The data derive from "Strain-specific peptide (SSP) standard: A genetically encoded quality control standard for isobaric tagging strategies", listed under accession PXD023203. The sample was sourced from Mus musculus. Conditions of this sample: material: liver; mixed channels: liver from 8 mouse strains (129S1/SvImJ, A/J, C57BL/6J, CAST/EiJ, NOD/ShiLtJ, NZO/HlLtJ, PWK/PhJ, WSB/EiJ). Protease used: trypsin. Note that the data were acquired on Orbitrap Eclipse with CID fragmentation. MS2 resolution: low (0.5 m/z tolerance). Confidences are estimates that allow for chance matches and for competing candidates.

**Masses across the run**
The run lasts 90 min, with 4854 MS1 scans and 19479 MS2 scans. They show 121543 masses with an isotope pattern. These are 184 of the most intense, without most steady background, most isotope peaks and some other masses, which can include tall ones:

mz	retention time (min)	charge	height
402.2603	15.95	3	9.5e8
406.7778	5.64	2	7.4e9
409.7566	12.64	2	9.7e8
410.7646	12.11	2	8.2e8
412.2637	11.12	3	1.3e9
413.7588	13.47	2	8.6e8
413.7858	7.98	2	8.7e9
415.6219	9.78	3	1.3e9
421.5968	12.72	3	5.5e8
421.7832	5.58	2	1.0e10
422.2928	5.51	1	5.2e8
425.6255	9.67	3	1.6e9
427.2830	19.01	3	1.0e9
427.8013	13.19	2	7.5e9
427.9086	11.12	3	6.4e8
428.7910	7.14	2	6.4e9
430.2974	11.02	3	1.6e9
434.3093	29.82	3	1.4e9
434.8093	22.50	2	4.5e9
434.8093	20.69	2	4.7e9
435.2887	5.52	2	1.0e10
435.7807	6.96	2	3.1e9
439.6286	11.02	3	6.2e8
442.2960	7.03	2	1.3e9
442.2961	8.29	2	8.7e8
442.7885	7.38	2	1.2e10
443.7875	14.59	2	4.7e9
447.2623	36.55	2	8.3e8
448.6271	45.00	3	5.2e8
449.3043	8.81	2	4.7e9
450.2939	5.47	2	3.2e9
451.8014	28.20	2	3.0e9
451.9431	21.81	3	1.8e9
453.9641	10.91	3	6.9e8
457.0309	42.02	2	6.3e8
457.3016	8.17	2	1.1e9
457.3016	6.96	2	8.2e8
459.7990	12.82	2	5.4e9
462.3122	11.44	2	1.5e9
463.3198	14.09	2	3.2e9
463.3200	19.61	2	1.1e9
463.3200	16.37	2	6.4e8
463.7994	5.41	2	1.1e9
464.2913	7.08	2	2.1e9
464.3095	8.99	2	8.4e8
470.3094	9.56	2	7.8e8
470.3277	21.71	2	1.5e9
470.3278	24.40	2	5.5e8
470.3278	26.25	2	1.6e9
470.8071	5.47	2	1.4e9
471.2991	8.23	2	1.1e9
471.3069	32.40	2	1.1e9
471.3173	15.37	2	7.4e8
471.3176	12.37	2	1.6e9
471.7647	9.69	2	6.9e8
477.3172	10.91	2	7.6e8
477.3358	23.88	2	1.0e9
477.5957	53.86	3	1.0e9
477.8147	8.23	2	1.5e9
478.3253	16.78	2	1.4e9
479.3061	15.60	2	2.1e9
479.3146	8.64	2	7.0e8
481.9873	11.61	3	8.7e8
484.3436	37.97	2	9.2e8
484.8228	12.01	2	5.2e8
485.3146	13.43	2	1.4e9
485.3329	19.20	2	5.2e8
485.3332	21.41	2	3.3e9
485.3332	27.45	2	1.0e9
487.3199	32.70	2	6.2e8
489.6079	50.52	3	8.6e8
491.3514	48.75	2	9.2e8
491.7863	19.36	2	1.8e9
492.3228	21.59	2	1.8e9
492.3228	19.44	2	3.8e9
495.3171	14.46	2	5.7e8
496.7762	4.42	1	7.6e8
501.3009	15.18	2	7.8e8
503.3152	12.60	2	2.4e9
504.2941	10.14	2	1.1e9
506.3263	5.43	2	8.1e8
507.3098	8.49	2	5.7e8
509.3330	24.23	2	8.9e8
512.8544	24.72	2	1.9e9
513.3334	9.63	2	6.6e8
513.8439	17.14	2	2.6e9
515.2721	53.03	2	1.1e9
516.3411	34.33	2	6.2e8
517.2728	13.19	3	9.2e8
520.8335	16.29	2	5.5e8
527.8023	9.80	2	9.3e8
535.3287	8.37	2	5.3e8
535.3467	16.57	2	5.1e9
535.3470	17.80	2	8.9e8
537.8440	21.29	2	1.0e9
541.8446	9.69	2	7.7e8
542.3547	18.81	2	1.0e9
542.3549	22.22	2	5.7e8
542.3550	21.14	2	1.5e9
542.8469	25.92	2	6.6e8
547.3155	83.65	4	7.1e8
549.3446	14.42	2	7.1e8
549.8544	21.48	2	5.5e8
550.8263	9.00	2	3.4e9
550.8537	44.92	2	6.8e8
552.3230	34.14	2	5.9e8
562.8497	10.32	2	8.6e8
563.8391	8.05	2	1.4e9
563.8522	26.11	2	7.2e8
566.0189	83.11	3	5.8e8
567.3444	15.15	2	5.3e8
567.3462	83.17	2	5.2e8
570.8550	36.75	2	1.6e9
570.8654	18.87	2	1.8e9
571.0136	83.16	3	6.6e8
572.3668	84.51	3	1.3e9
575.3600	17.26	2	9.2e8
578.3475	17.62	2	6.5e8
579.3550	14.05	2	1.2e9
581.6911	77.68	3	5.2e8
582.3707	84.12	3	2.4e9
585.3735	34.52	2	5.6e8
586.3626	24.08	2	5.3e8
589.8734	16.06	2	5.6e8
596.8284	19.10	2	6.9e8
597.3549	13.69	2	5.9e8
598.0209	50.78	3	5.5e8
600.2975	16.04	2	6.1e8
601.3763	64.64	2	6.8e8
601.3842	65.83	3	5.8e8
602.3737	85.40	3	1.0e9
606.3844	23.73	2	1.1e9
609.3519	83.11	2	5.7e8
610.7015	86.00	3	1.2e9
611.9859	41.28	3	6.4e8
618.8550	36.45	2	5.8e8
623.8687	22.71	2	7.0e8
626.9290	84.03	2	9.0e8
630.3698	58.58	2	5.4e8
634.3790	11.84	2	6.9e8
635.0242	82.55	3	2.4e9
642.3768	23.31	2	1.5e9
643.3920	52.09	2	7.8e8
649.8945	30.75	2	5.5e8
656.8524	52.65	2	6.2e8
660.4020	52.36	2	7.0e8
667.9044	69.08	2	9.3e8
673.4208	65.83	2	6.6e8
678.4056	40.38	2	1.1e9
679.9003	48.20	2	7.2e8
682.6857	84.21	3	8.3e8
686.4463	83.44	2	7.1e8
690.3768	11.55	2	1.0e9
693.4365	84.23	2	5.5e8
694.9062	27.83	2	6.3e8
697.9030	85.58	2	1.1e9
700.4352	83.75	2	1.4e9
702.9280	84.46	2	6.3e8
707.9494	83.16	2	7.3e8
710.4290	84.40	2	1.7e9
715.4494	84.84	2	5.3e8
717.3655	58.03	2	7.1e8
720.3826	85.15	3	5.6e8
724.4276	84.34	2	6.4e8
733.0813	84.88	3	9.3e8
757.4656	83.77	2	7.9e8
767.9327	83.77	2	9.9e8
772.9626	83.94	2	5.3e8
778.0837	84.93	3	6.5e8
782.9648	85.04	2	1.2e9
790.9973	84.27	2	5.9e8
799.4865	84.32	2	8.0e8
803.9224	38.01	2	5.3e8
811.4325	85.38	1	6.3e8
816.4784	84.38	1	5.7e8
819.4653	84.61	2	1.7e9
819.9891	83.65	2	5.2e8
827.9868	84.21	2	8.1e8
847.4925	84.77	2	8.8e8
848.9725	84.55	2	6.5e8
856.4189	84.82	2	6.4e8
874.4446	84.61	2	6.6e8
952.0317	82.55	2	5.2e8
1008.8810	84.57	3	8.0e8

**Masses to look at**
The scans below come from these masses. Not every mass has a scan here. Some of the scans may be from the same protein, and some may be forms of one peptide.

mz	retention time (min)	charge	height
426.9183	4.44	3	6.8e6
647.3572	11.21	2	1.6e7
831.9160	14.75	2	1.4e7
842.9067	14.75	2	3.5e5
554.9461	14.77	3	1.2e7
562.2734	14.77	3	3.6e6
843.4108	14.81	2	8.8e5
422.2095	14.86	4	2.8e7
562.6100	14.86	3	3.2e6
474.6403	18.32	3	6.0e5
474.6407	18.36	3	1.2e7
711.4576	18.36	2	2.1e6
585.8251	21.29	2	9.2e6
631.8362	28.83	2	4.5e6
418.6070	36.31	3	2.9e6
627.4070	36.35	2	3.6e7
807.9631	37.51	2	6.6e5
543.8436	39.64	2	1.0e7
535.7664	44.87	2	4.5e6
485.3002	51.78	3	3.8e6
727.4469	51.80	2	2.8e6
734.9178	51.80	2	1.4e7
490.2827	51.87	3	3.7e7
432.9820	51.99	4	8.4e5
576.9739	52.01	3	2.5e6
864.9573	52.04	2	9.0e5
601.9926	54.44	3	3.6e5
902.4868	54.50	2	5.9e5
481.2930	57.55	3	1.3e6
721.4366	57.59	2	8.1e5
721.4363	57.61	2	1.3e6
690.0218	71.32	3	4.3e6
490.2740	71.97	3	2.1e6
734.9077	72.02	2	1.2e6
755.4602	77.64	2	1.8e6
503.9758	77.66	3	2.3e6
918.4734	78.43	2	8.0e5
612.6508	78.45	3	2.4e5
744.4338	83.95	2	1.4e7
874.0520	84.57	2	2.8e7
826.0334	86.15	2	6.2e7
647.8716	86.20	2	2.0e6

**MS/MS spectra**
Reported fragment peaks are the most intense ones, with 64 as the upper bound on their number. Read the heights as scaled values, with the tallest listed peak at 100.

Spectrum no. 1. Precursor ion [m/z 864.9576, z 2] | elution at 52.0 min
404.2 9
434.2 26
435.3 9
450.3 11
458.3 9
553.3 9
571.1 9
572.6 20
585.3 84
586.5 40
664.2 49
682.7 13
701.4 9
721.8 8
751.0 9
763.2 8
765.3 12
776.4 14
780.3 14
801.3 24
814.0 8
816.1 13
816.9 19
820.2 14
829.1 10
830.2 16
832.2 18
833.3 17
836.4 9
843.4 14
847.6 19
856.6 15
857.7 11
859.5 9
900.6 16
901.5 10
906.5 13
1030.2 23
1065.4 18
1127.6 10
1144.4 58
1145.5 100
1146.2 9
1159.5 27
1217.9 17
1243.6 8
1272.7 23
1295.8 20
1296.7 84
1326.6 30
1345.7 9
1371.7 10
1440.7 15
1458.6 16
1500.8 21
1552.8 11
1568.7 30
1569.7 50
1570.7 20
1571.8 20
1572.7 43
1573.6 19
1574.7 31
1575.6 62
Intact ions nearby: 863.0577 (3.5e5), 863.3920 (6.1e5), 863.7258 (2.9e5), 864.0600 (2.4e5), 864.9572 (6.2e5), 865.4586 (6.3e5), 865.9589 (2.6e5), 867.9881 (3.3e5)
Best match: (tmtpro)-EHEESLDVTIPR - 90%
Protein: Cytochrome P450 2C50 (Cyp2c50, Q91X77) (or a close relative)
Annotated peaks:
- b1, 434.2
- b1+i, 435.3
- b2-H2O, 553.3
- b2, 571.1
- y5, 585.3
- a4, 801.3
- b4, 829.1
- y8, 900.6
- y8+i, 901.5
- b7, 1144.4
- b8, 1243.6
- y11, 1295.8
- b9-H2O, 1326.6

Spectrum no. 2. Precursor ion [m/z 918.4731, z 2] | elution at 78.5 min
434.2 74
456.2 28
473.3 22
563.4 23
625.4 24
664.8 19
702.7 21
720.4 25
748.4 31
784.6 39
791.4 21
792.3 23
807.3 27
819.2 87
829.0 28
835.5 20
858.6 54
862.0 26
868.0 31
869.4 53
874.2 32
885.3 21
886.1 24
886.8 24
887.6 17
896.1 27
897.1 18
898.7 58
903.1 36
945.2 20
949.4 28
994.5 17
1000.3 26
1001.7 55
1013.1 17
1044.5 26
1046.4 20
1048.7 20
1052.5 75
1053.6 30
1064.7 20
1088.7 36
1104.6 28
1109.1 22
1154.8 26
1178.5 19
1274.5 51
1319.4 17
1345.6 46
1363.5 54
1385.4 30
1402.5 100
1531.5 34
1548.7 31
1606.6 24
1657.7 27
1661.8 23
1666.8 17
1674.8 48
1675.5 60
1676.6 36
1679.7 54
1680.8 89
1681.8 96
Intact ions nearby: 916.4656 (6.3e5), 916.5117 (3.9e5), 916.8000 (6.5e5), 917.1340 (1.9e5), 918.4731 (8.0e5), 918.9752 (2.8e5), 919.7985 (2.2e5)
Best match: (tmtpro)-EQWSNCPTIGQIR - 99%
Protein: Cathepsin B (Ctsb, P10605)
Annotated peaks:
- b1, 434.2
- y4-NH3, 456.2
- y4, 473.3
- a3, 720.4
- b3, 748.4
- y7, 784.6
- a4, 807.3
- b4, 835.5
- b5, 949.4
- y9, 1001.7
- b6, 1052.5
- b6+i, 1053.6
- y10, 1088.7
- y11, 1274.5
- b9-H2O, 1345.6
- b9, 1363.5
- y12, 1402.5
- b11, 1548.7
- b12, 1661.8

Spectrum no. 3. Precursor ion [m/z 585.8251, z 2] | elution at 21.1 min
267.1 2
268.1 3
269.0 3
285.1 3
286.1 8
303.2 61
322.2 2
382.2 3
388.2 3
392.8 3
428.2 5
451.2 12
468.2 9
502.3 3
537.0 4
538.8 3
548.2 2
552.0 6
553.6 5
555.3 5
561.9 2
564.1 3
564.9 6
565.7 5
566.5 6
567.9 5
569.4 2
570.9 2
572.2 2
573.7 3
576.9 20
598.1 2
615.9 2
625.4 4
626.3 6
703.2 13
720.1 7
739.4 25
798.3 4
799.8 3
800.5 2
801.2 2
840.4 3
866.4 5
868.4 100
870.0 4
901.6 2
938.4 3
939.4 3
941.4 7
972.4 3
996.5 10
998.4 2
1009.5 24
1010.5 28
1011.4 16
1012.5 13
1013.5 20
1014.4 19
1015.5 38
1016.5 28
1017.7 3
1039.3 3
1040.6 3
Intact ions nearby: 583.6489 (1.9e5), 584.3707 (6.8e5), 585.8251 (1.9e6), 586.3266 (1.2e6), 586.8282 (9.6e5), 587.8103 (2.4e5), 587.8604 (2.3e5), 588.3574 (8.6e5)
Best match: (tmtpro)-YSALEQR - 98%
Protein: Xylulose kinase (Xylb, Q3TNA1)
Annotated peaks:
- y2-H2O, 285.1
- y2-NH3, 286.1
- y2, 303.2
- b1, 468.2
- b2, 555.3
- prec-H2O²⁺, 576.9
- b3, 626.3
- y6, 703.2
- b4, 739.4
- a5, 840.4
- b5, 868.4
- b6, 996.5

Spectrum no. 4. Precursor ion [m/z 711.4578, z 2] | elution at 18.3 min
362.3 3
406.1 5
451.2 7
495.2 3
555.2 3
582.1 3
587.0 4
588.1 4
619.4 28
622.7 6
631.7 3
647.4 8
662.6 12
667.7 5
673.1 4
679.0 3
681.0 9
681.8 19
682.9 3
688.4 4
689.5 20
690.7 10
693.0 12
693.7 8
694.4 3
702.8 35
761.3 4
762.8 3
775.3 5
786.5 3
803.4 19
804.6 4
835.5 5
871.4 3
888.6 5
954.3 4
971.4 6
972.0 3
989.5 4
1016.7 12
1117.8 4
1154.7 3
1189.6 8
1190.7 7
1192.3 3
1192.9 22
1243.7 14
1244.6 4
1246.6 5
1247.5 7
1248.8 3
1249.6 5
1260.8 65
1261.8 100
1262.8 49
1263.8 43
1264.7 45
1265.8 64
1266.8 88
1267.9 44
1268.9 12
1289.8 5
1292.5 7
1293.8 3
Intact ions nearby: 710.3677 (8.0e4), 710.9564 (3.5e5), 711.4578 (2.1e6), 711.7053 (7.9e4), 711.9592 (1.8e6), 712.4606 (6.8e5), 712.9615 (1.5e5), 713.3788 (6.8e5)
Best match: (tmtpro)-TQIRPAK(tmtpro) - 90%
Protein: Glutaryl-CoA dehydrogenase, mitochondrial (Gcdh, Q60759)
Annotated peaks:
- y1, 451.2
- y3 or a3, 619.4
- b3, 647.4
- prec-H2O²⁺, 702.8
- b4-NH3, 786.5
- b4, 803.4
- b4+i, 804.6
- y5, 888.6
- y6, 1016.7

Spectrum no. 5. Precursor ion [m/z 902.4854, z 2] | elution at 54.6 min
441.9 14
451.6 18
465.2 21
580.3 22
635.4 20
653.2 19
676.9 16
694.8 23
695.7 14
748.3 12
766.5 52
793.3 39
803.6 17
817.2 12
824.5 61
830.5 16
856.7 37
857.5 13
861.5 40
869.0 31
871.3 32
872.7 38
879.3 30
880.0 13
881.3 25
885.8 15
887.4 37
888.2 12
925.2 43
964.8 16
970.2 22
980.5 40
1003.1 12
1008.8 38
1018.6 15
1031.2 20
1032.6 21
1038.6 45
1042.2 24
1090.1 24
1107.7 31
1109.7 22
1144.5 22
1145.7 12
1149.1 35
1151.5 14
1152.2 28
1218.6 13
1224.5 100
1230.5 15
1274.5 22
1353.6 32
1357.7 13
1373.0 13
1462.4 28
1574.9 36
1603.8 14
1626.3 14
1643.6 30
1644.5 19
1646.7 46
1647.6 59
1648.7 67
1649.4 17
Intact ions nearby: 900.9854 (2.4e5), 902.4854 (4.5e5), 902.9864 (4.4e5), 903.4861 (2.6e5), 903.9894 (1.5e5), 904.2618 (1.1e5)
Best match: (tmtpro)-C(cam)TSIITEDEK(tmtpro) - 99%
Protein: Acid ceramidase (Asah1, Q9WV54)
Annotated peaks:
- b1, 465.2
- y2, 580.3
- b3-H2O, 635.4
- b3, 653.2
- b4-H2O, 748.3
- b4, 766.5
- y4, 824.5
- b5, 879.3
- y5, 925.2
- b6, 980.5
- y6, 1038.6
- b7, 1109.7
- y7, 1151.5
- b8, 1224.5
- b9, 1353.6

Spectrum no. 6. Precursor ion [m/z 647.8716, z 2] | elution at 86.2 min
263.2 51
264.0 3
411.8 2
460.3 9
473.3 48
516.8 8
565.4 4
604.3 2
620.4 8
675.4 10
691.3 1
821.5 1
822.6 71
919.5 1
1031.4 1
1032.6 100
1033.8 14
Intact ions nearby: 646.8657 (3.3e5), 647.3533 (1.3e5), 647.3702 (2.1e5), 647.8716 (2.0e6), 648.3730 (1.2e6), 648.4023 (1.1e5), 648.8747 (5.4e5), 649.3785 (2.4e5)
Best match: (tmtpro)-EVAAFPLPF - 99%
Protein: Glycine dehydrogenase (decarboxylating), mitochondrial (Gldc, Q91W43)
Annotated peaks:
- y2, 263.2
- y4, 473.3
- b3, 604.3
- y5, 620.4
- b4, 675.4
- y6, 691.3
- b5, 822.6
- b6, 919.5
- b7, 1032.6

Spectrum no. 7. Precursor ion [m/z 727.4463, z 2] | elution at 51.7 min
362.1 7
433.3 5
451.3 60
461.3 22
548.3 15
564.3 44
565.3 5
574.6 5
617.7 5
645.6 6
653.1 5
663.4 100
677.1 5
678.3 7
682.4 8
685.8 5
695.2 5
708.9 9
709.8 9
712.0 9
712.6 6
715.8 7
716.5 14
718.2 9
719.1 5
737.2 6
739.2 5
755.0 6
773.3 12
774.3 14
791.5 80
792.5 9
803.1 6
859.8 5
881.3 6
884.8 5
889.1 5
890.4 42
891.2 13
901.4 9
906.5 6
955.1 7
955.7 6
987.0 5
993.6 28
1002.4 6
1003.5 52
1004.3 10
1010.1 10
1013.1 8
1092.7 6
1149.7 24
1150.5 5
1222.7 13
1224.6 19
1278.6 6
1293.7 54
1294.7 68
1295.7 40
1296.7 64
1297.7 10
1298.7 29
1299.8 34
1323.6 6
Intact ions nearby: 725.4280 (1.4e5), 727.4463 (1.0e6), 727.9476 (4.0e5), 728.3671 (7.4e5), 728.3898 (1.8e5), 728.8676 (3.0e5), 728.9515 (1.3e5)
Best match: (tmtpro)-GVSDQVLK(tmtpro) - 99%
Protein: a variant or close relative of ATP-binding cassette sub-family D member 3 (Abcd3, P55096)
Annotated peaks:
- b1, 362.1
- y1, 451.3
- b2, 461.3
- b3, 548.3
- y2, 564.3
- y2+i, 565.3
- b4 or y3, 663.4
- prec-H2O²⁺, 718.2
- b5-H2O, 773.3
- y4, 791.5
- y4+i, 792.5
- b6, 890.4
- y5, 906.5
- y6, 993.6
- b7, 1003.5
- b7+i, 1004.3
- y7, 1092.7

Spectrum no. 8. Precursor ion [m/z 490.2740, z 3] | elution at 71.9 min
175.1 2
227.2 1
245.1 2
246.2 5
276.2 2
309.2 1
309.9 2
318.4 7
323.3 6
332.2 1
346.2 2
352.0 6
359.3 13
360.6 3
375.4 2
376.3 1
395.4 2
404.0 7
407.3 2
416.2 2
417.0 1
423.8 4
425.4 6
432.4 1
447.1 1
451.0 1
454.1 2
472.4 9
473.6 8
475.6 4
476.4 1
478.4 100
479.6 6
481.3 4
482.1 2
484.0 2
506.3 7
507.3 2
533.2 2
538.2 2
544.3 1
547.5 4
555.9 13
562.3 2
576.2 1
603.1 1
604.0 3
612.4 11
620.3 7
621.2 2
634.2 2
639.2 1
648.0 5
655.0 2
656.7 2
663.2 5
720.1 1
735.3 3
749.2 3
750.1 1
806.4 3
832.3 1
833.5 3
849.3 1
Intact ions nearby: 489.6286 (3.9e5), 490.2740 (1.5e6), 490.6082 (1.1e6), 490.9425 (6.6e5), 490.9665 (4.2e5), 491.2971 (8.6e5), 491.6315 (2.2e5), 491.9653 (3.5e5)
Best match: (tmtpro)-LGSTGENFLAR - 99%
Protein: Alpha-methylacyl-CoA racemase (Amacr, O09174)
Annotated peaks:
- y1, 175.1
- y2, 246.2
- y3, 359.3
- b6²⁺, 425.4
- y4, 506.3
- y4+i, 507.3
- b8²⁺, 555.9
- b3, 562.3
- b9²⁺, 612.4
- y5, 620.3
- y5+i, 621.2
- b10²⁺, 648.0
- y7, 806.4

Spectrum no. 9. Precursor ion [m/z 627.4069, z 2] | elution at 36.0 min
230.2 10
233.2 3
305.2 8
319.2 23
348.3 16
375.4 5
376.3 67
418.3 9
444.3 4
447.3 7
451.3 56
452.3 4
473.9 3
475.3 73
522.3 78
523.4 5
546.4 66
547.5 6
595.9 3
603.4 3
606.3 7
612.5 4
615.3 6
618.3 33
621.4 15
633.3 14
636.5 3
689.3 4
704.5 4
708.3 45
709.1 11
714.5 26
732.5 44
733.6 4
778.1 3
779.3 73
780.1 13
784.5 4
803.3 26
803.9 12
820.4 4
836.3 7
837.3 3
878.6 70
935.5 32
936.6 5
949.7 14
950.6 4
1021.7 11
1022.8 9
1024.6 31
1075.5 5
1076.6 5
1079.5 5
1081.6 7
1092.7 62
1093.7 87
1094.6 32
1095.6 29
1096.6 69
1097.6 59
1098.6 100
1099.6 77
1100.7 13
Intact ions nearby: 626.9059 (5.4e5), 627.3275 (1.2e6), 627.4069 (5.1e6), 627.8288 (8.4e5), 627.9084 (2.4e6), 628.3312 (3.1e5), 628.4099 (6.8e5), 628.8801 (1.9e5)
Best match: (tmtpro)-AVASVAK(tmtpro) - 99%
Protein: Succinate--CoA ligase [GDP-forming] subunit beta, mitochondrial (Suclg2, Q9Z2I8)
Annotated peaks:
- a1, 348.3
- b1, 376.3
- a2, 447.3
- y1, 451.3
- y1+i, 452.3
- b2, 475.3
- y2, 522.3
- y2+i, 523.4
- b3, 546.4
- b3+i, 547.5
- y3-H2O, 603.4
- b4-H2O, 615.3
- prec-H2O²⁺, 618.3
- y3, 621.4
- b4, 633.3
- a5, 704.5
- y4, 708.3
- b5-H2O, 714.5
- b5, 732.5
- b5+i, 733.6
- y5, 779.3
- b6, 803.3
- y6, 878.6

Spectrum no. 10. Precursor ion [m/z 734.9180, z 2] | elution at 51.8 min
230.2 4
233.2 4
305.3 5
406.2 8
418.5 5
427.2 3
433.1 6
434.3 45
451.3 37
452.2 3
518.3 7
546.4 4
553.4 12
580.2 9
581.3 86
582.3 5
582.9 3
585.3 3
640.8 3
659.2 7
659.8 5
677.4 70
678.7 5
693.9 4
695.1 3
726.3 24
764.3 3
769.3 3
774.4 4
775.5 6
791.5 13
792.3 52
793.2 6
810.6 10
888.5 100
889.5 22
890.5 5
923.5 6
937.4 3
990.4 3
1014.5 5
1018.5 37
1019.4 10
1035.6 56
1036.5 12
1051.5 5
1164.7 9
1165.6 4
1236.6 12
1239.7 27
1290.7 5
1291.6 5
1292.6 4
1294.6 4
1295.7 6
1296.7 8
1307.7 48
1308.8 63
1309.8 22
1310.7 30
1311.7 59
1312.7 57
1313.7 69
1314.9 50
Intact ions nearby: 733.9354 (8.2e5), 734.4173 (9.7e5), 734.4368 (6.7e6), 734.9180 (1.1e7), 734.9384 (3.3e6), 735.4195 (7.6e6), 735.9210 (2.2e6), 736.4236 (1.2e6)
Best match: (tmtpro)-EFPNPEK(tmtpro) - 99%
Protein: Cytochrome P450 2C50 (Cyp2c50, Q91X77) (or a close relative)
Annotated peaks:
- a1, 406.2
- b1, 434.3
- y1, 451.3
- y1+i, 452.2
- y6²⁺, 518.3
- a2, 553.4
- y2, 580.2
- b2, 581.3
- b2+i, 582.3
- y3, 677.4
- b4-NH3, 775.5
- y4, 791.5
- b4, 792.3
- b4+i, 793.2
- y5, 888.5
- b5, 889.5
- b5+i, 890.5
- b6, 1018.5
- b6+i, 1019.4
- y6, 1035.6
- y6+i, 1036.5

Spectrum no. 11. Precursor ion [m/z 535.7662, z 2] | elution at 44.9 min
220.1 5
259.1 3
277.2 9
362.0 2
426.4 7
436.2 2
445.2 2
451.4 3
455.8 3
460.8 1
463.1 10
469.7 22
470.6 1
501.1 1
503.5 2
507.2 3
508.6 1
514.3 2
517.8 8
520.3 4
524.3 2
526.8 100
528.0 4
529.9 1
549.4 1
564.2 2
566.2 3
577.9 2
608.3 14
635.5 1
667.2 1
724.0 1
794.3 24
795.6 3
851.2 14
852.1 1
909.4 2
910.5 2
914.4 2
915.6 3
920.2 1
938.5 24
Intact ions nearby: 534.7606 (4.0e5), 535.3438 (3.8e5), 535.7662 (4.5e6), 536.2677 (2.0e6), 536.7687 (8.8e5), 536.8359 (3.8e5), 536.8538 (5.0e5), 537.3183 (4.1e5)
Best match: (tmtpro)-MATWGSN - 99%
Protein: Glutathione S-transferase Mu 7 (Gstm7, Q80W21)
Annotated peaks:
- y2, 220.1
- y3-H2O, 259.1
- y3, 277.2
- y4, 463.1
- b2, 507.2
- prec-H2O²⁺, 526.8
- y5, 564.2
- b3, 608.3
- b4, 794.3
- b5, 851.2
- b5+i, 852.1
- b6, 938.5

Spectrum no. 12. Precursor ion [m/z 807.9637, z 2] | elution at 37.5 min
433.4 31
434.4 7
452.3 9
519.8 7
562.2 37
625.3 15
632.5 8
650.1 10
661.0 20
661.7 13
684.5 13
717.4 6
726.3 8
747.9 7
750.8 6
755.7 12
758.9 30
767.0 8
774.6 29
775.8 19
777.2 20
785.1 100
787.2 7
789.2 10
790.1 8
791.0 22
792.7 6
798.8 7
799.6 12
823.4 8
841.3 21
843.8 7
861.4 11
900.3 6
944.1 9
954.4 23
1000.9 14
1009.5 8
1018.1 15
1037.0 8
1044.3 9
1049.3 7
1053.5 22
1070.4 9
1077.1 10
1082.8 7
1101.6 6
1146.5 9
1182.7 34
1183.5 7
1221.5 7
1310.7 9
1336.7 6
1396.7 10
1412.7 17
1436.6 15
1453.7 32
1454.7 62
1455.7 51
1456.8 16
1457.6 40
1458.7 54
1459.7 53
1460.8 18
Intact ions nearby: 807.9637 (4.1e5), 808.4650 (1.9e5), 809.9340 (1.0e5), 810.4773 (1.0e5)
Best match: (tmtpro)-QEVIST(fo)SSK(tmtpro) - 50%; alternatively (tmtpro)-QEVIS(fo)TSSK(tmtpro) - 25%; alternatively (tmtpro)-QEVISTSS(fo)K(tmtpro) - 5%; alternatively (tmtpro)-QEVISTS(fo)SK(tmtpro) - 5%
The fragments leave the site open.
Protein: Small ribosomal subunit protein RACK1 (Rack1, P68040)
Annotated peaks for the leading candidate:
- b1 or y1-H2O, 433.4
- b2, 562.2
- y3, 625.3
- b4, 774.6
- b4+i, 775.8
- prec-H2O²⁺, 798.8
- y5-H2O, 823.4
- y5, 841.3
- b5, 861.4
- y6, 954.4
- y7, 1053.5
- b8-H2O, 1146.5
- y8, 1182.7
- y8+i, 1183.5

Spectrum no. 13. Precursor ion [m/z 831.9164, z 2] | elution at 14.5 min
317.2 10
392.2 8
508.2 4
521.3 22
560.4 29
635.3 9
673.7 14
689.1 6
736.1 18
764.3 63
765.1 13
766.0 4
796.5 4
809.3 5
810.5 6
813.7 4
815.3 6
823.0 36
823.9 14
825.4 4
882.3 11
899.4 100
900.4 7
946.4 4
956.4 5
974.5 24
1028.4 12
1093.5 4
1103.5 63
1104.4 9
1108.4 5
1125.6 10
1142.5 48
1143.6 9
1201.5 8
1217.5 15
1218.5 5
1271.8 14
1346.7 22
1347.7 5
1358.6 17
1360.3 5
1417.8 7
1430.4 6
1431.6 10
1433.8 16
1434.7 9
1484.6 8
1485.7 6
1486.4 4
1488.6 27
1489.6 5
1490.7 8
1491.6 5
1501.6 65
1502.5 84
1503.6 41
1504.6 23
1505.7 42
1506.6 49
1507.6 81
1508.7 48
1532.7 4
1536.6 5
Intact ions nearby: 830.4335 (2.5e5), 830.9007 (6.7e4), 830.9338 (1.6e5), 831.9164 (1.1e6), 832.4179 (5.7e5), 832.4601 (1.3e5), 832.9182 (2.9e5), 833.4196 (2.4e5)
Best match: (tmtpro)-SENEPIENEAAR - 99%
Protein: Succinate--CoA ligase [GDP-forming] subunit beta, mitochondrial (Suclg2, Q9Z2I8)
Annotated peaks:
- y3, 317.2
- b1, 392.2
- b2, 521.3
- y5, 560.4
- b3, 635.3
- b4, 764.3
- b4+i, 765.1
- prec-H2O²⁺, 823.0
- y8-NH3, 882.3
- y8, 899.4
- y8+i, 900.4
- a6, 946.4
- b6-H2O, 956.4
- b6, 974.5
- y9, 1028.4
- b7, 1103.5
- b7+i, 1104.4
- y10-NH3, 1125.6
- y10, 1142.5
- y10+i, 1143.6
- b8, 1217.5
- b8+i, 1218.5
- b9, 1346.7
- b9+i, 1347.7
- b10, 1417.8
- b11, 1488.6
- b11+i, 1489.6

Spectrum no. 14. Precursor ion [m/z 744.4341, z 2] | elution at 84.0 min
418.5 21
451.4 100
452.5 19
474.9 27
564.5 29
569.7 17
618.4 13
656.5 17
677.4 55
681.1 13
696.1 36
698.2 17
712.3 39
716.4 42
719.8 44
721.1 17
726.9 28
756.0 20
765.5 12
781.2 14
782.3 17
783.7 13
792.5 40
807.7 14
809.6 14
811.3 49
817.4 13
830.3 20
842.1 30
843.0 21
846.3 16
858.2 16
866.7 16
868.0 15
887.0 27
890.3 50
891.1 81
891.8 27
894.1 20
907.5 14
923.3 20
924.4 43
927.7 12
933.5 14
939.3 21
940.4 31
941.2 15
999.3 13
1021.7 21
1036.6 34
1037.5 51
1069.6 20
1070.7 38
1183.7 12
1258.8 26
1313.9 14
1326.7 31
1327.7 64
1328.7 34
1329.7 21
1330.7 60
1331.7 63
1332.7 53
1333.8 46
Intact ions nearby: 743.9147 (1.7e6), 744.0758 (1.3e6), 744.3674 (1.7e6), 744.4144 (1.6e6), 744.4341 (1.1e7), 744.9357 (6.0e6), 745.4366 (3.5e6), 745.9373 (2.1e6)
Best match: (tmtpro)-FEDDLIK(tmtpro) - 99%
Protein: Kynurenine/alpha-aminoadipate aminotransferase, mitochondrial (Aadat, Q9WVM8)
Annotated peaks:
- y1, 451.4
- y1+i, 452.5
- y2, 564.5
- y3, 677.4
- b3, 696.1
- y4, 792.5
- b4, 811.3
- y5, 907.5
- b5, 924.4
- y6, 1036.6
- b6, 1037.5

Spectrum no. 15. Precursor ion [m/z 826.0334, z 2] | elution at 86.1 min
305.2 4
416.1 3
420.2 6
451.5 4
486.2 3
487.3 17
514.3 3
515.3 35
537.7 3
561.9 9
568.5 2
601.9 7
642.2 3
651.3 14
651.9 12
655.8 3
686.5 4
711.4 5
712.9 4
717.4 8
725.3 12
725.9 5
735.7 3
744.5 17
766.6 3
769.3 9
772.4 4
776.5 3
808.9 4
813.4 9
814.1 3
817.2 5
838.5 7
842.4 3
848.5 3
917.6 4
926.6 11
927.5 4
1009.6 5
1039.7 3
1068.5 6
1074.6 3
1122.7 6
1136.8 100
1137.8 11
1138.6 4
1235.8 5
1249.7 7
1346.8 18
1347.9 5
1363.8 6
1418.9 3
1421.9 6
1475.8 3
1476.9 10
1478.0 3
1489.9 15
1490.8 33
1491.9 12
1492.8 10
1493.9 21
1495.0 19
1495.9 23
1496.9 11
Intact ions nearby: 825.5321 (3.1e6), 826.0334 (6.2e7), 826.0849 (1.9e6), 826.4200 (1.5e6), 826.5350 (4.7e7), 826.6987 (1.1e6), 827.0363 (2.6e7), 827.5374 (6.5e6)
Best match: (tmtpro)-PLPILGNLLQLR - 98%
Protein: Cytochrome P450 2F2 (Cyp2f2, P33267) (or a close relative)
Annotated peaks:
- a2, 487.3
- b2, 515.3
- b4, 725.3
- y7, 813.4
- b5, 838.5
- y8, 926.6
- y8+i, 927.5
- b7, 1009.6
- y9, 1039.7
- b8, 1122.7
- y10, 1136.8
- y10+i, 1137.8
- b9, 1235.8
- y11, 1249.7
- b10-NH3, 1346.8
- b10-NH3+i, 1347.9
- b10, 1363.8
- b11, 1476.9
- b11+i, 1478.0

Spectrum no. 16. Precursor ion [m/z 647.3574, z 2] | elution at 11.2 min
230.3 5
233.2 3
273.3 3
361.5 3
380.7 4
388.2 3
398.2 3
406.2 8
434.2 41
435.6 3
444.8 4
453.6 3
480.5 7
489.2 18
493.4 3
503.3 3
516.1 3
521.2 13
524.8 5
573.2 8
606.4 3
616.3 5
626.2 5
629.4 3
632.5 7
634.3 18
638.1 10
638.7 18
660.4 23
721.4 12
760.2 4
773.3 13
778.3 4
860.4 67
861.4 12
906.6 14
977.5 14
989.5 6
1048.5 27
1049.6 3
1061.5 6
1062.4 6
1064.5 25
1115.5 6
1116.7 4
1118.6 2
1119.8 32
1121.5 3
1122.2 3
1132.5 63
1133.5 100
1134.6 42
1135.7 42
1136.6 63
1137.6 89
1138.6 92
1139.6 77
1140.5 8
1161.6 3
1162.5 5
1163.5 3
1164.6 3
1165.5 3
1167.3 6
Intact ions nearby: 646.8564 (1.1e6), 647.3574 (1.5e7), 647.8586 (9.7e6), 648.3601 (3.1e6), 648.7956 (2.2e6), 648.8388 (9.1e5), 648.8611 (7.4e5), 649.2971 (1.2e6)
Best match: (tmtpro)-ESLSGQAAAR - 99%
Protein: Cytochrome b-c1 complex subunit Rieske, mitochondrial (Uqcrfs1, Q9CR68)
Annotated peaks:
- y4, 388.2
- a1, 406.2
- b1, 434.2
- a2, 493.4
- b2-H2O, 503.3
- b2, 521.2
- y6, 573.2
- a3, 606.4
- b3-H2O, 616.3
- b3, 634.3
- y7, 660.4
- b4, 721.4
- y8, 773.3
- b5, 778.3
- y9, 860.4
- y9+i, 861.4
- b6, 906.6
- b7, 977.5
- b8, 1048.5
- b8+i, 1049.6

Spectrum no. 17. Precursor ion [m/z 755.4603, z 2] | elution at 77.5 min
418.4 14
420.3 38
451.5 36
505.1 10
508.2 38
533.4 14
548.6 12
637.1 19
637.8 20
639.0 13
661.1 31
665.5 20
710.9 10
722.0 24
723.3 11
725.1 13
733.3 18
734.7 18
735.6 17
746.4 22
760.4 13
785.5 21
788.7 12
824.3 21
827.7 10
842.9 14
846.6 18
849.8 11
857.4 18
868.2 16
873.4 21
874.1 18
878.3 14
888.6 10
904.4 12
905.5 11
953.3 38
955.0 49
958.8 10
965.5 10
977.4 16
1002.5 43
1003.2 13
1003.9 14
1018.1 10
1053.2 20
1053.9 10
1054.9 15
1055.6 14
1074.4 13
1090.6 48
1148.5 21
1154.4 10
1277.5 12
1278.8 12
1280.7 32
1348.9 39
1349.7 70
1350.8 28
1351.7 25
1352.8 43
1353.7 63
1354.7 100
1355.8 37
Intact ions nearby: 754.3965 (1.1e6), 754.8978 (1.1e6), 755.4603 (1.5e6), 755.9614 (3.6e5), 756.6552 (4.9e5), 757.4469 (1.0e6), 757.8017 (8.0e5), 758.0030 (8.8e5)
Best match: (tmtpro)-DIQVLEGK(tmtpro) - 99%
Protein: NudC domain-containing protein 1 (Nudcd1, Q6PIP5)
Annotated peaks:
- b1, 420.3
- y1, 451.5
- y2, 508.2
- b2, 533.4
- y3, 637.1
- b3, 661.1
- prec-H2O²⁺, 746.4
- b4, 760.4
- b5, 873.4
- y6, 977.4
- b6, 1002.5
- y7, 1090.6

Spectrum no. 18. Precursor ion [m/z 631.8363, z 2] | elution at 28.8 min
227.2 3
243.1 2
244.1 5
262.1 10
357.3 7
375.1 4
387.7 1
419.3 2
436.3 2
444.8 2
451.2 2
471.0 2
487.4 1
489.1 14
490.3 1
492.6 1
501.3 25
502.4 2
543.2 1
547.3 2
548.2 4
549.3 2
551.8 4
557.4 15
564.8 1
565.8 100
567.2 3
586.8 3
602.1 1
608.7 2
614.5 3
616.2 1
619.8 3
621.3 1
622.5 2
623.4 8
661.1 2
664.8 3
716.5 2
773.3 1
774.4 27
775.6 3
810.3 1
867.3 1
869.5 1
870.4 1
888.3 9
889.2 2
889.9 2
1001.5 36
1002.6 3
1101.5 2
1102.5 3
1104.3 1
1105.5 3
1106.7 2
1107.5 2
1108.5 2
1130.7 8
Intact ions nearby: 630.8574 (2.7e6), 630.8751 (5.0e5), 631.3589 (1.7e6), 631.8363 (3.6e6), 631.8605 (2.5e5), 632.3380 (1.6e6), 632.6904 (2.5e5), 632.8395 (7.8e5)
Best match: (tmtpro)-NQNINLEN - 99%
Protein: Keratin, type I cytoskeletal 18 (Krt18, P05784) (or a close relative)
Annotated peaks:
- y2-H2O, 244.1
- y2, 262.1
- y3, 375.1
- y4, 489.1
- y4+i, 490.3
- b2, 547.3
- b4, 774.4
- b5, 888.3
- b5+i, 889.2
- b6, 1001.5
- b6+i, 1002.6
- a7, 1102.5

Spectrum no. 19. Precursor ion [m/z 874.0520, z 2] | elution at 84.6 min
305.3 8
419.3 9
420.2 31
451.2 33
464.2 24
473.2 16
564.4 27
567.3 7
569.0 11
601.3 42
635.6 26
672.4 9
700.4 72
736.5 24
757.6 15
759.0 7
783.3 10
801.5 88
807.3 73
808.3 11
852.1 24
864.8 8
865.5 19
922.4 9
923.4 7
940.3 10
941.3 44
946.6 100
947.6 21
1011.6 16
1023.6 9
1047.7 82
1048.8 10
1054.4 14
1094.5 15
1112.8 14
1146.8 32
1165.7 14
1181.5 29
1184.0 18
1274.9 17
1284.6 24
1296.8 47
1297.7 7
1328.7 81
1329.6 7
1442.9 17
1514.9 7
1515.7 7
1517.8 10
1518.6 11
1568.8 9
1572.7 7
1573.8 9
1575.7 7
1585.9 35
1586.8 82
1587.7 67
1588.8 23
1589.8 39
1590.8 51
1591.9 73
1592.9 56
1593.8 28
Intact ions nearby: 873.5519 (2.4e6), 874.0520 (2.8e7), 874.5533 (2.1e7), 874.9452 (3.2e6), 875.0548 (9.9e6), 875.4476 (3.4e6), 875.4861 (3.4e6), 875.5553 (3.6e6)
Best match: (tmtpro)-PAQVTPLTALK(tmtpro) - 99%
Protein: Cytosolic 10-formyltetrahydrofolate dehydrogenase (Aldh1l1, Q8R0Y6) (or a close relative)
Annotated peaks:
- y1, 451.2
- b2, 473.2
- y2, 564.4
- b3, 601.3
- y3, 635.6
- a4, 672.4
- b4, 700.4
- y4, 736.5
- b5, 801.5
- y6, 946.6
- y6+i, 947.6
- b7, 1011.6
- y7, 1047.7
- y7+i, 1048.8
- y8, 1146.8
- b9-H2O, 1165.7
- y9, 1274.9
- b10, 1296.8
- b10+i, 1297.7

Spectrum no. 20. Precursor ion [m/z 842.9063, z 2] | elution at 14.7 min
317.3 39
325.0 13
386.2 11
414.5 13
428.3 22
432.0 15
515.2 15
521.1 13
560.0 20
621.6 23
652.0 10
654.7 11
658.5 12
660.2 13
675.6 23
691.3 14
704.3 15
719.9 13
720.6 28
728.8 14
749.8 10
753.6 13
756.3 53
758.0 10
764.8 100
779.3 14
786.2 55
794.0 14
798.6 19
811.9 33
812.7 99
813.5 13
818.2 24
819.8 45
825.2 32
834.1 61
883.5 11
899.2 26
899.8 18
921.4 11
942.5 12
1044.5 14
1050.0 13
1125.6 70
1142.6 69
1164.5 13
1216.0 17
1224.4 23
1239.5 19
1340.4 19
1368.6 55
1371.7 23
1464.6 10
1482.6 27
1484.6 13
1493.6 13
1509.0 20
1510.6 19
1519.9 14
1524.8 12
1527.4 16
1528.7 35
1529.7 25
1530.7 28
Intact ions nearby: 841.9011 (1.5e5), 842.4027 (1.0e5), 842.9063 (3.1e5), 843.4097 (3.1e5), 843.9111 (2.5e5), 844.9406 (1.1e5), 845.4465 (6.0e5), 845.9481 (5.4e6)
Relative to scan 13, this peptide measures about 21.98 Da heavier. Recurring here: that scan's b2, y3, y5 and y8. Shifted by that mass: that scan's b4 to 786.2, b7 to 1125.6, b8 to 1239.5, b9 to 1368.6, b11 to 1510.6.
Best match: (tmtpro)-SENEPIENEAAR plus a sodium ion in place of a proton (+21.982 Da), site not determined - 90%
Protein: Succinate--CoA ligase [GDP-forming] subunit beta, mitochondrial (Suclg2, Q9Z2I8)
Annotated peaks:
- y3, 317.3
- y4-H2O, 428.3
- b2, 521.1
- y5, 560.0
- b4, 786.2
- prec-H2O²⁺, 834.1
- b5, 883.5
- y8, 899.2
- b7, 1125.6
- y10, 1164.5
- b8, 1239.5
- b9, 1368.6
- b11-NH3, 1493.6
- b11, 1510.6

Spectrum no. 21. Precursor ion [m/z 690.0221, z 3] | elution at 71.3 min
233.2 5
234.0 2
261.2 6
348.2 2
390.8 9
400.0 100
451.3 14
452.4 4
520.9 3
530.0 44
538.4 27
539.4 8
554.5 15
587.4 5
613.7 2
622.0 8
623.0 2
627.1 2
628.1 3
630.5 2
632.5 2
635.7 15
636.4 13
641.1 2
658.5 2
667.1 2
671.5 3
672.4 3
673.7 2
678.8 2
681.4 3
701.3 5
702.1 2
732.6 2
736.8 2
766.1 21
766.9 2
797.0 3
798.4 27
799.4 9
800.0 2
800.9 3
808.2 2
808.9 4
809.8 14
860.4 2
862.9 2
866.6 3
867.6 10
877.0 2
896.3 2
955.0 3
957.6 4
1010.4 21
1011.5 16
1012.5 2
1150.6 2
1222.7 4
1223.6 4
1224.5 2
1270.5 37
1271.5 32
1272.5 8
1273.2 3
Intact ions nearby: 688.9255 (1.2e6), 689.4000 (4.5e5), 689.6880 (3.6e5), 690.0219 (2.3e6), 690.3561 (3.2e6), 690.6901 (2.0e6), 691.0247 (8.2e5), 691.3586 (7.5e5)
Best match: (tmtpro)-ESTWSDPYPYSK(tmtpro) - 99%
Protein: 3 beta-hydroxysteroid dehydrogenase/Delta 5-->4-isomerase type 1 (Hsd3b1, P24815) (or a close relative)
Annotated peaks:
- y4²⁺, 400.0
- y1, 451.3
- y1+i, 452.4
- y6-H2O²⁺, 520.9
- y6²⁺, 530.0
- y2, 538.4
- y2+i, 539.4
- b7²⁺, 554.5
- y7²⁺, 587.4
- b8²⁺, 635.7
- y3, 701.3
- b10²⁺ or y10-NH3²⁺, 766.1
- y4, 798.4
- y4+i, 799.4
- y11-H2O²⁺, 808.9
- b11²⁺, 809.8
- b6, 1010.4
- b6+i, 1011.5
- b8, 1270.5
- b8+i, 1271.5

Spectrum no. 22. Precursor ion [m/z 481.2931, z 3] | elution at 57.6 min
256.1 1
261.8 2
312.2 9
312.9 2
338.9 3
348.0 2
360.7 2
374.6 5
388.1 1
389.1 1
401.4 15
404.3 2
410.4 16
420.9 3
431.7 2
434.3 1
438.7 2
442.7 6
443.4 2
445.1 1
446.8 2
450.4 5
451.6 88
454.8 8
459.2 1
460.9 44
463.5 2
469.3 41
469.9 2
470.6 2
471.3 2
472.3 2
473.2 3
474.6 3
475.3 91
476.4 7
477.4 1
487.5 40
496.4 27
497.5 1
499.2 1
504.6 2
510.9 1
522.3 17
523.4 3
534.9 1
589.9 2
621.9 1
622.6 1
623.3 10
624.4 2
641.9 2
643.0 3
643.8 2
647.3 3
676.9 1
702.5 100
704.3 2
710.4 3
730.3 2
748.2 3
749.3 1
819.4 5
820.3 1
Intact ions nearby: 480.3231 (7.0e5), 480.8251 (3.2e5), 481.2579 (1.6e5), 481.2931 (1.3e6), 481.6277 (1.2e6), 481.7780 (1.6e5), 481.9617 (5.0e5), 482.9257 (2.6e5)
Best match: (tmtpro)-VWGTATAK(tmtpro) - 99%
Protein: Bifunctional 3'-phosphoadenosine 5'-phosphosulfate synthase 2 (Papss2, O88428)
Annotated peaks:
- y3²⁺, 312.2
- b4²⁺, 374.6
- b5-H2O²⁺, 401.4
- b1, 404.3
- b5²⁺, 410.4
- b6-H2O²⁺, 451.6
- b6²⁺, 460.9
- prec-H2O³⁺, 475.3
- b7-H2O²⁺, 487.5
- b7²⁺, 496.4
- y2, 522.3
- y2+i, 523.4
- y3, 623.3
- y3+i, 624.4
- b3, 647.3
- b4, 748.2
- b4+i, 749.3
- b5, 819.4
- b5+i, 820.3

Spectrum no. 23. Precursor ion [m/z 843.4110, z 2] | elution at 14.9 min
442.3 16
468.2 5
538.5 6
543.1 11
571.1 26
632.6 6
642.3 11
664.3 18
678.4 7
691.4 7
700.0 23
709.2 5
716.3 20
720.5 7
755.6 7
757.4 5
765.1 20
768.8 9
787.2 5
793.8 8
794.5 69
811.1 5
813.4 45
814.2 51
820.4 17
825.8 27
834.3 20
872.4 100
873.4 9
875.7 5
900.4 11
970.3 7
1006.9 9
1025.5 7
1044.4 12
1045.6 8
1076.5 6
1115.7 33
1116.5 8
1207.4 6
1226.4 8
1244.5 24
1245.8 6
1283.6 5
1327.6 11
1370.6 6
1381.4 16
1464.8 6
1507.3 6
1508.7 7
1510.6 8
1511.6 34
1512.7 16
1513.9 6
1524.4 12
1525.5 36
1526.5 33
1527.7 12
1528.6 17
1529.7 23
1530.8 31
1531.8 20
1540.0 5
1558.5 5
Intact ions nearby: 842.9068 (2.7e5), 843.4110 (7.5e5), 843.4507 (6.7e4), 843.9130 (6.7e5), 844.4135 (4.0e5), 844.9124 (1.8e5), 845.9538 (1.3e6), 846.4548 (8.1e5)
Best match: (tmtpro)-HEAGDMMGGHAIR - 99%
Protein: Cathepsin B (Ctsb, P10605)
Annotated peaks:
- b1, 442.3
- a2, 543.1
- b2, 571.1
- b3, 642.3
- b10²⁺, 664.3
- b11²⁺, 700.0
- b5, 814.2
- prec-H2O²⁺, 834.3
- y8, 872.4
- y8+i, 873.4
- y9-NH3, 970.3
- y10, 1044.4
- y10+i, 1045.6
- b7, 1076.5
- y11, 1115.7
- y11+i, 1116.5
- y12-H2O, 1226.4
- y12, 1244.5
- b10, 1327.6
- a11, 1370.6
- b12, 1511.6
- b12+i, 1512.7

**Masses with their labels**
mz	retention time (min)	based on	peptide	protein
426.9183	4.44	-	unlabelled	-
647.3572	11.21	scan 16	(tmtpro)-ESLSGQAAAR	Uqcrfs1
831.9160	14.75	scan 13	(tmtpro)-SENEPIENEAAR	Suclg2
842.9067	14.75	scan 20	(tmtpro)-SENEPIENEAAR, carrying a sodium ion in place of a proton (+21.982 Da) at an undetermined site	Suclg2
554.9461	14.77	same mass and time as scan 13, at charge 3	(tmtpro)-SENEPIENEAAR	Suclg2
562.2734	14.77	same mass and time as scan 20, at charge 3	(tmtpro)-SENEPIENEAAR plus a sodium ion in place of a proton (+21.982 Da), site not determined	Suclg2
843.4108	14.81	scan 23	(tmtpro)-HEAGDMMGGHAIR	Ctsb
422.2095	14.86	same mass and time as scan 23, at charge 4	(tmtpro)-HEAGDMMGGHAIR	Ctsb
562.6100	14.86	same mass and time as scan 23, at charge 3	(tmtpro)-HEAGDMMGGHAIR	Ctsb
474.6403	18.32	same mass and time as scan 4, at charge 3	(tmtpro)-TQIRPAK(tmtpro)	Gcdh
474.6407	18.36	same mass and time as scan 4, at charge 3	(tmtpro)-TQIRPAK(tmtpro)	Gcdh
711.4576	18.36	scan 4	(tmtpro)-TQIRPAK(tmtpro)	Gcdh
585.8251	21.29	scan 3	(tmtpro)-YSALEQR	Xylb
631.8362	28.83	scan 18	(tmtpro)-NQNINLEN	Krt18 (or a close relative)
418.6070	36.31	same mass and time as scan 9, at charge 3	(tmtpro)-AVASVAK(tmtpro)	Suclg2
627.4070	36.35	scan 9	(tmtpro)-AVASVAK(tmtpro)	Suclg2
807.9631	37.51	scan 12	(tmtpro)-QEVIST(fo)SSK(tmtpro) (site uncertain)	Rack1
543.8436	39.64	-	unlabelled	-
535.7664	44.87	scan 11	(tmtpro)-MATWGSN	Gstm7
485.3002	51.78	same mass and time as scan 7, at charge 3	(tmtpro)-GVSDQVLK(tmtpro)	a variant or close relative of Abcd3
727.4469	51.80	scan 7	(tmtpro)-GVSDQVLK(tmtpro)	a variant or close relative of Abcd3
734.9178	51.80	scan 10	(tmtpro)-EFPNPEK(tmtpro)	Cyp2c50 (or a close relative)
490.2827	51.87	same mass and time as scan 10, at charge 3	(tmtpro)-EFPNPEK(tmtpro)	Cyp2c50 (or a close relative)
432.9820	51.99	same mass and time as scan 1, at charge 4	(tmtpro)-EHEESLDVTIPR	Cyp2c50 (or a close relative)
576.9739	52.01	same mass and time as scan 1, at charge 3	(tmtpro)-EHEESLDVTIPR	Cyp2c50 (or a close relative)
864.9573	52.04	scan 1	(tmtpro)-EHEESLDVTIPR	Cyp2c50 (or a close relative)
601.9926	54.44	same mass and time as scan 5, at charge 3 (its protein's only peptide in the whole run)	(tmtpro)-C(cam)TSIITEDEK(tmtpro)	Asah1 (rests on one peptide)
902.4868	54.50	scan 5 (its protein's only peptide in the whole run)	(tmtpro)-C(cam)TSIITEDEK(tmtpro)	Asah1 (rests on one peptide)
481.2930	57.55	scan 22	(tmtpro)-VWGTATAK(tmtpro)	Papss2
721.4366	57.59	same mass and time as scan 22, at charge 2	(tmtpro)-VWGTATAK(tmtpro)	Papss2
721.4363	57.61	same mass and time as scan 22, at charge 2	(tmtpro)-VWGTATAK(tmtpro)	Papss2
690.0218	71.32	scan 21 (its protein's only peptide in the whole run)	(tmtpro)-ESTWSDPYPYSK(tmtpro)	Hsd3b1 (or a close relative) (rests on one peptide)
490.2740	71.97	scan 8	(tmtpro)-LGSTGENFLAR	Amacr
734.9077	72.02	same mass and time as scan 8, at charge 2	(tmtpro)-LGSTGENFLAR	Amacr
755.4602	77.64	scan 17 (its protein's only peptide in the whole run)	(tmtpro)-DIQVLEGK(tmtpro)	Nudcd1 (rests on one peptide)
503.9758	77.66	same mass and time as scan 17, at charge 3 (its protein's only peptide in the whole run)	(tmtpro)-DIQVLEGK(tmtpro)	Nudcd1 (rests on one peptide)
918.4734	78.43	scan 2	(tmtpro)-EQWSNCPTIGQIR	Ctsb
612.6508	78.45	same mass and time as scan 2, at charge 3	(tmtpro)-EQWSNCPTIGQIR	Ctsb
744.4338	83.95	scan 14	(tmtpro)-FEDDLIK(tmtpro)	Aadat
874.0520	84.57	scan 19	(tmtpro)-PAQVTPLTALK(tmtpro)	Aldh1l1 (or a close relative)
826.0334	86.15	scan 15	(tmtpro)-PLPILGNLLQLR	Cyp2f2 (or a close relative)
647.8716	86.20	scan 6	(tmtpro)-EVAAFPLPF	Gldc

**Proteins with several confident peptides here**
- Scans 1 and 10: 2 peptides of Cytochrome P450 2C50 (Cyp2c50, Q91X77). These scans cover residues 250-261 and 400-406 of its 490 residues. Each could also come from a close relative.
- Scans 2 and 23: 2 peptides of Cathepsin B (Ctsb, P10605). These scans cover residues 88-100 and 269-281 of its 339 residues.
- Scans 9, 13 and 20: 2 peptides of Succinate--CoA ligase [GDP-forming] subunit beta, mitochondrial (Suclg2, Q9Z2I8). These scans cover residues 281-292 and 426-432 of its 433 residues.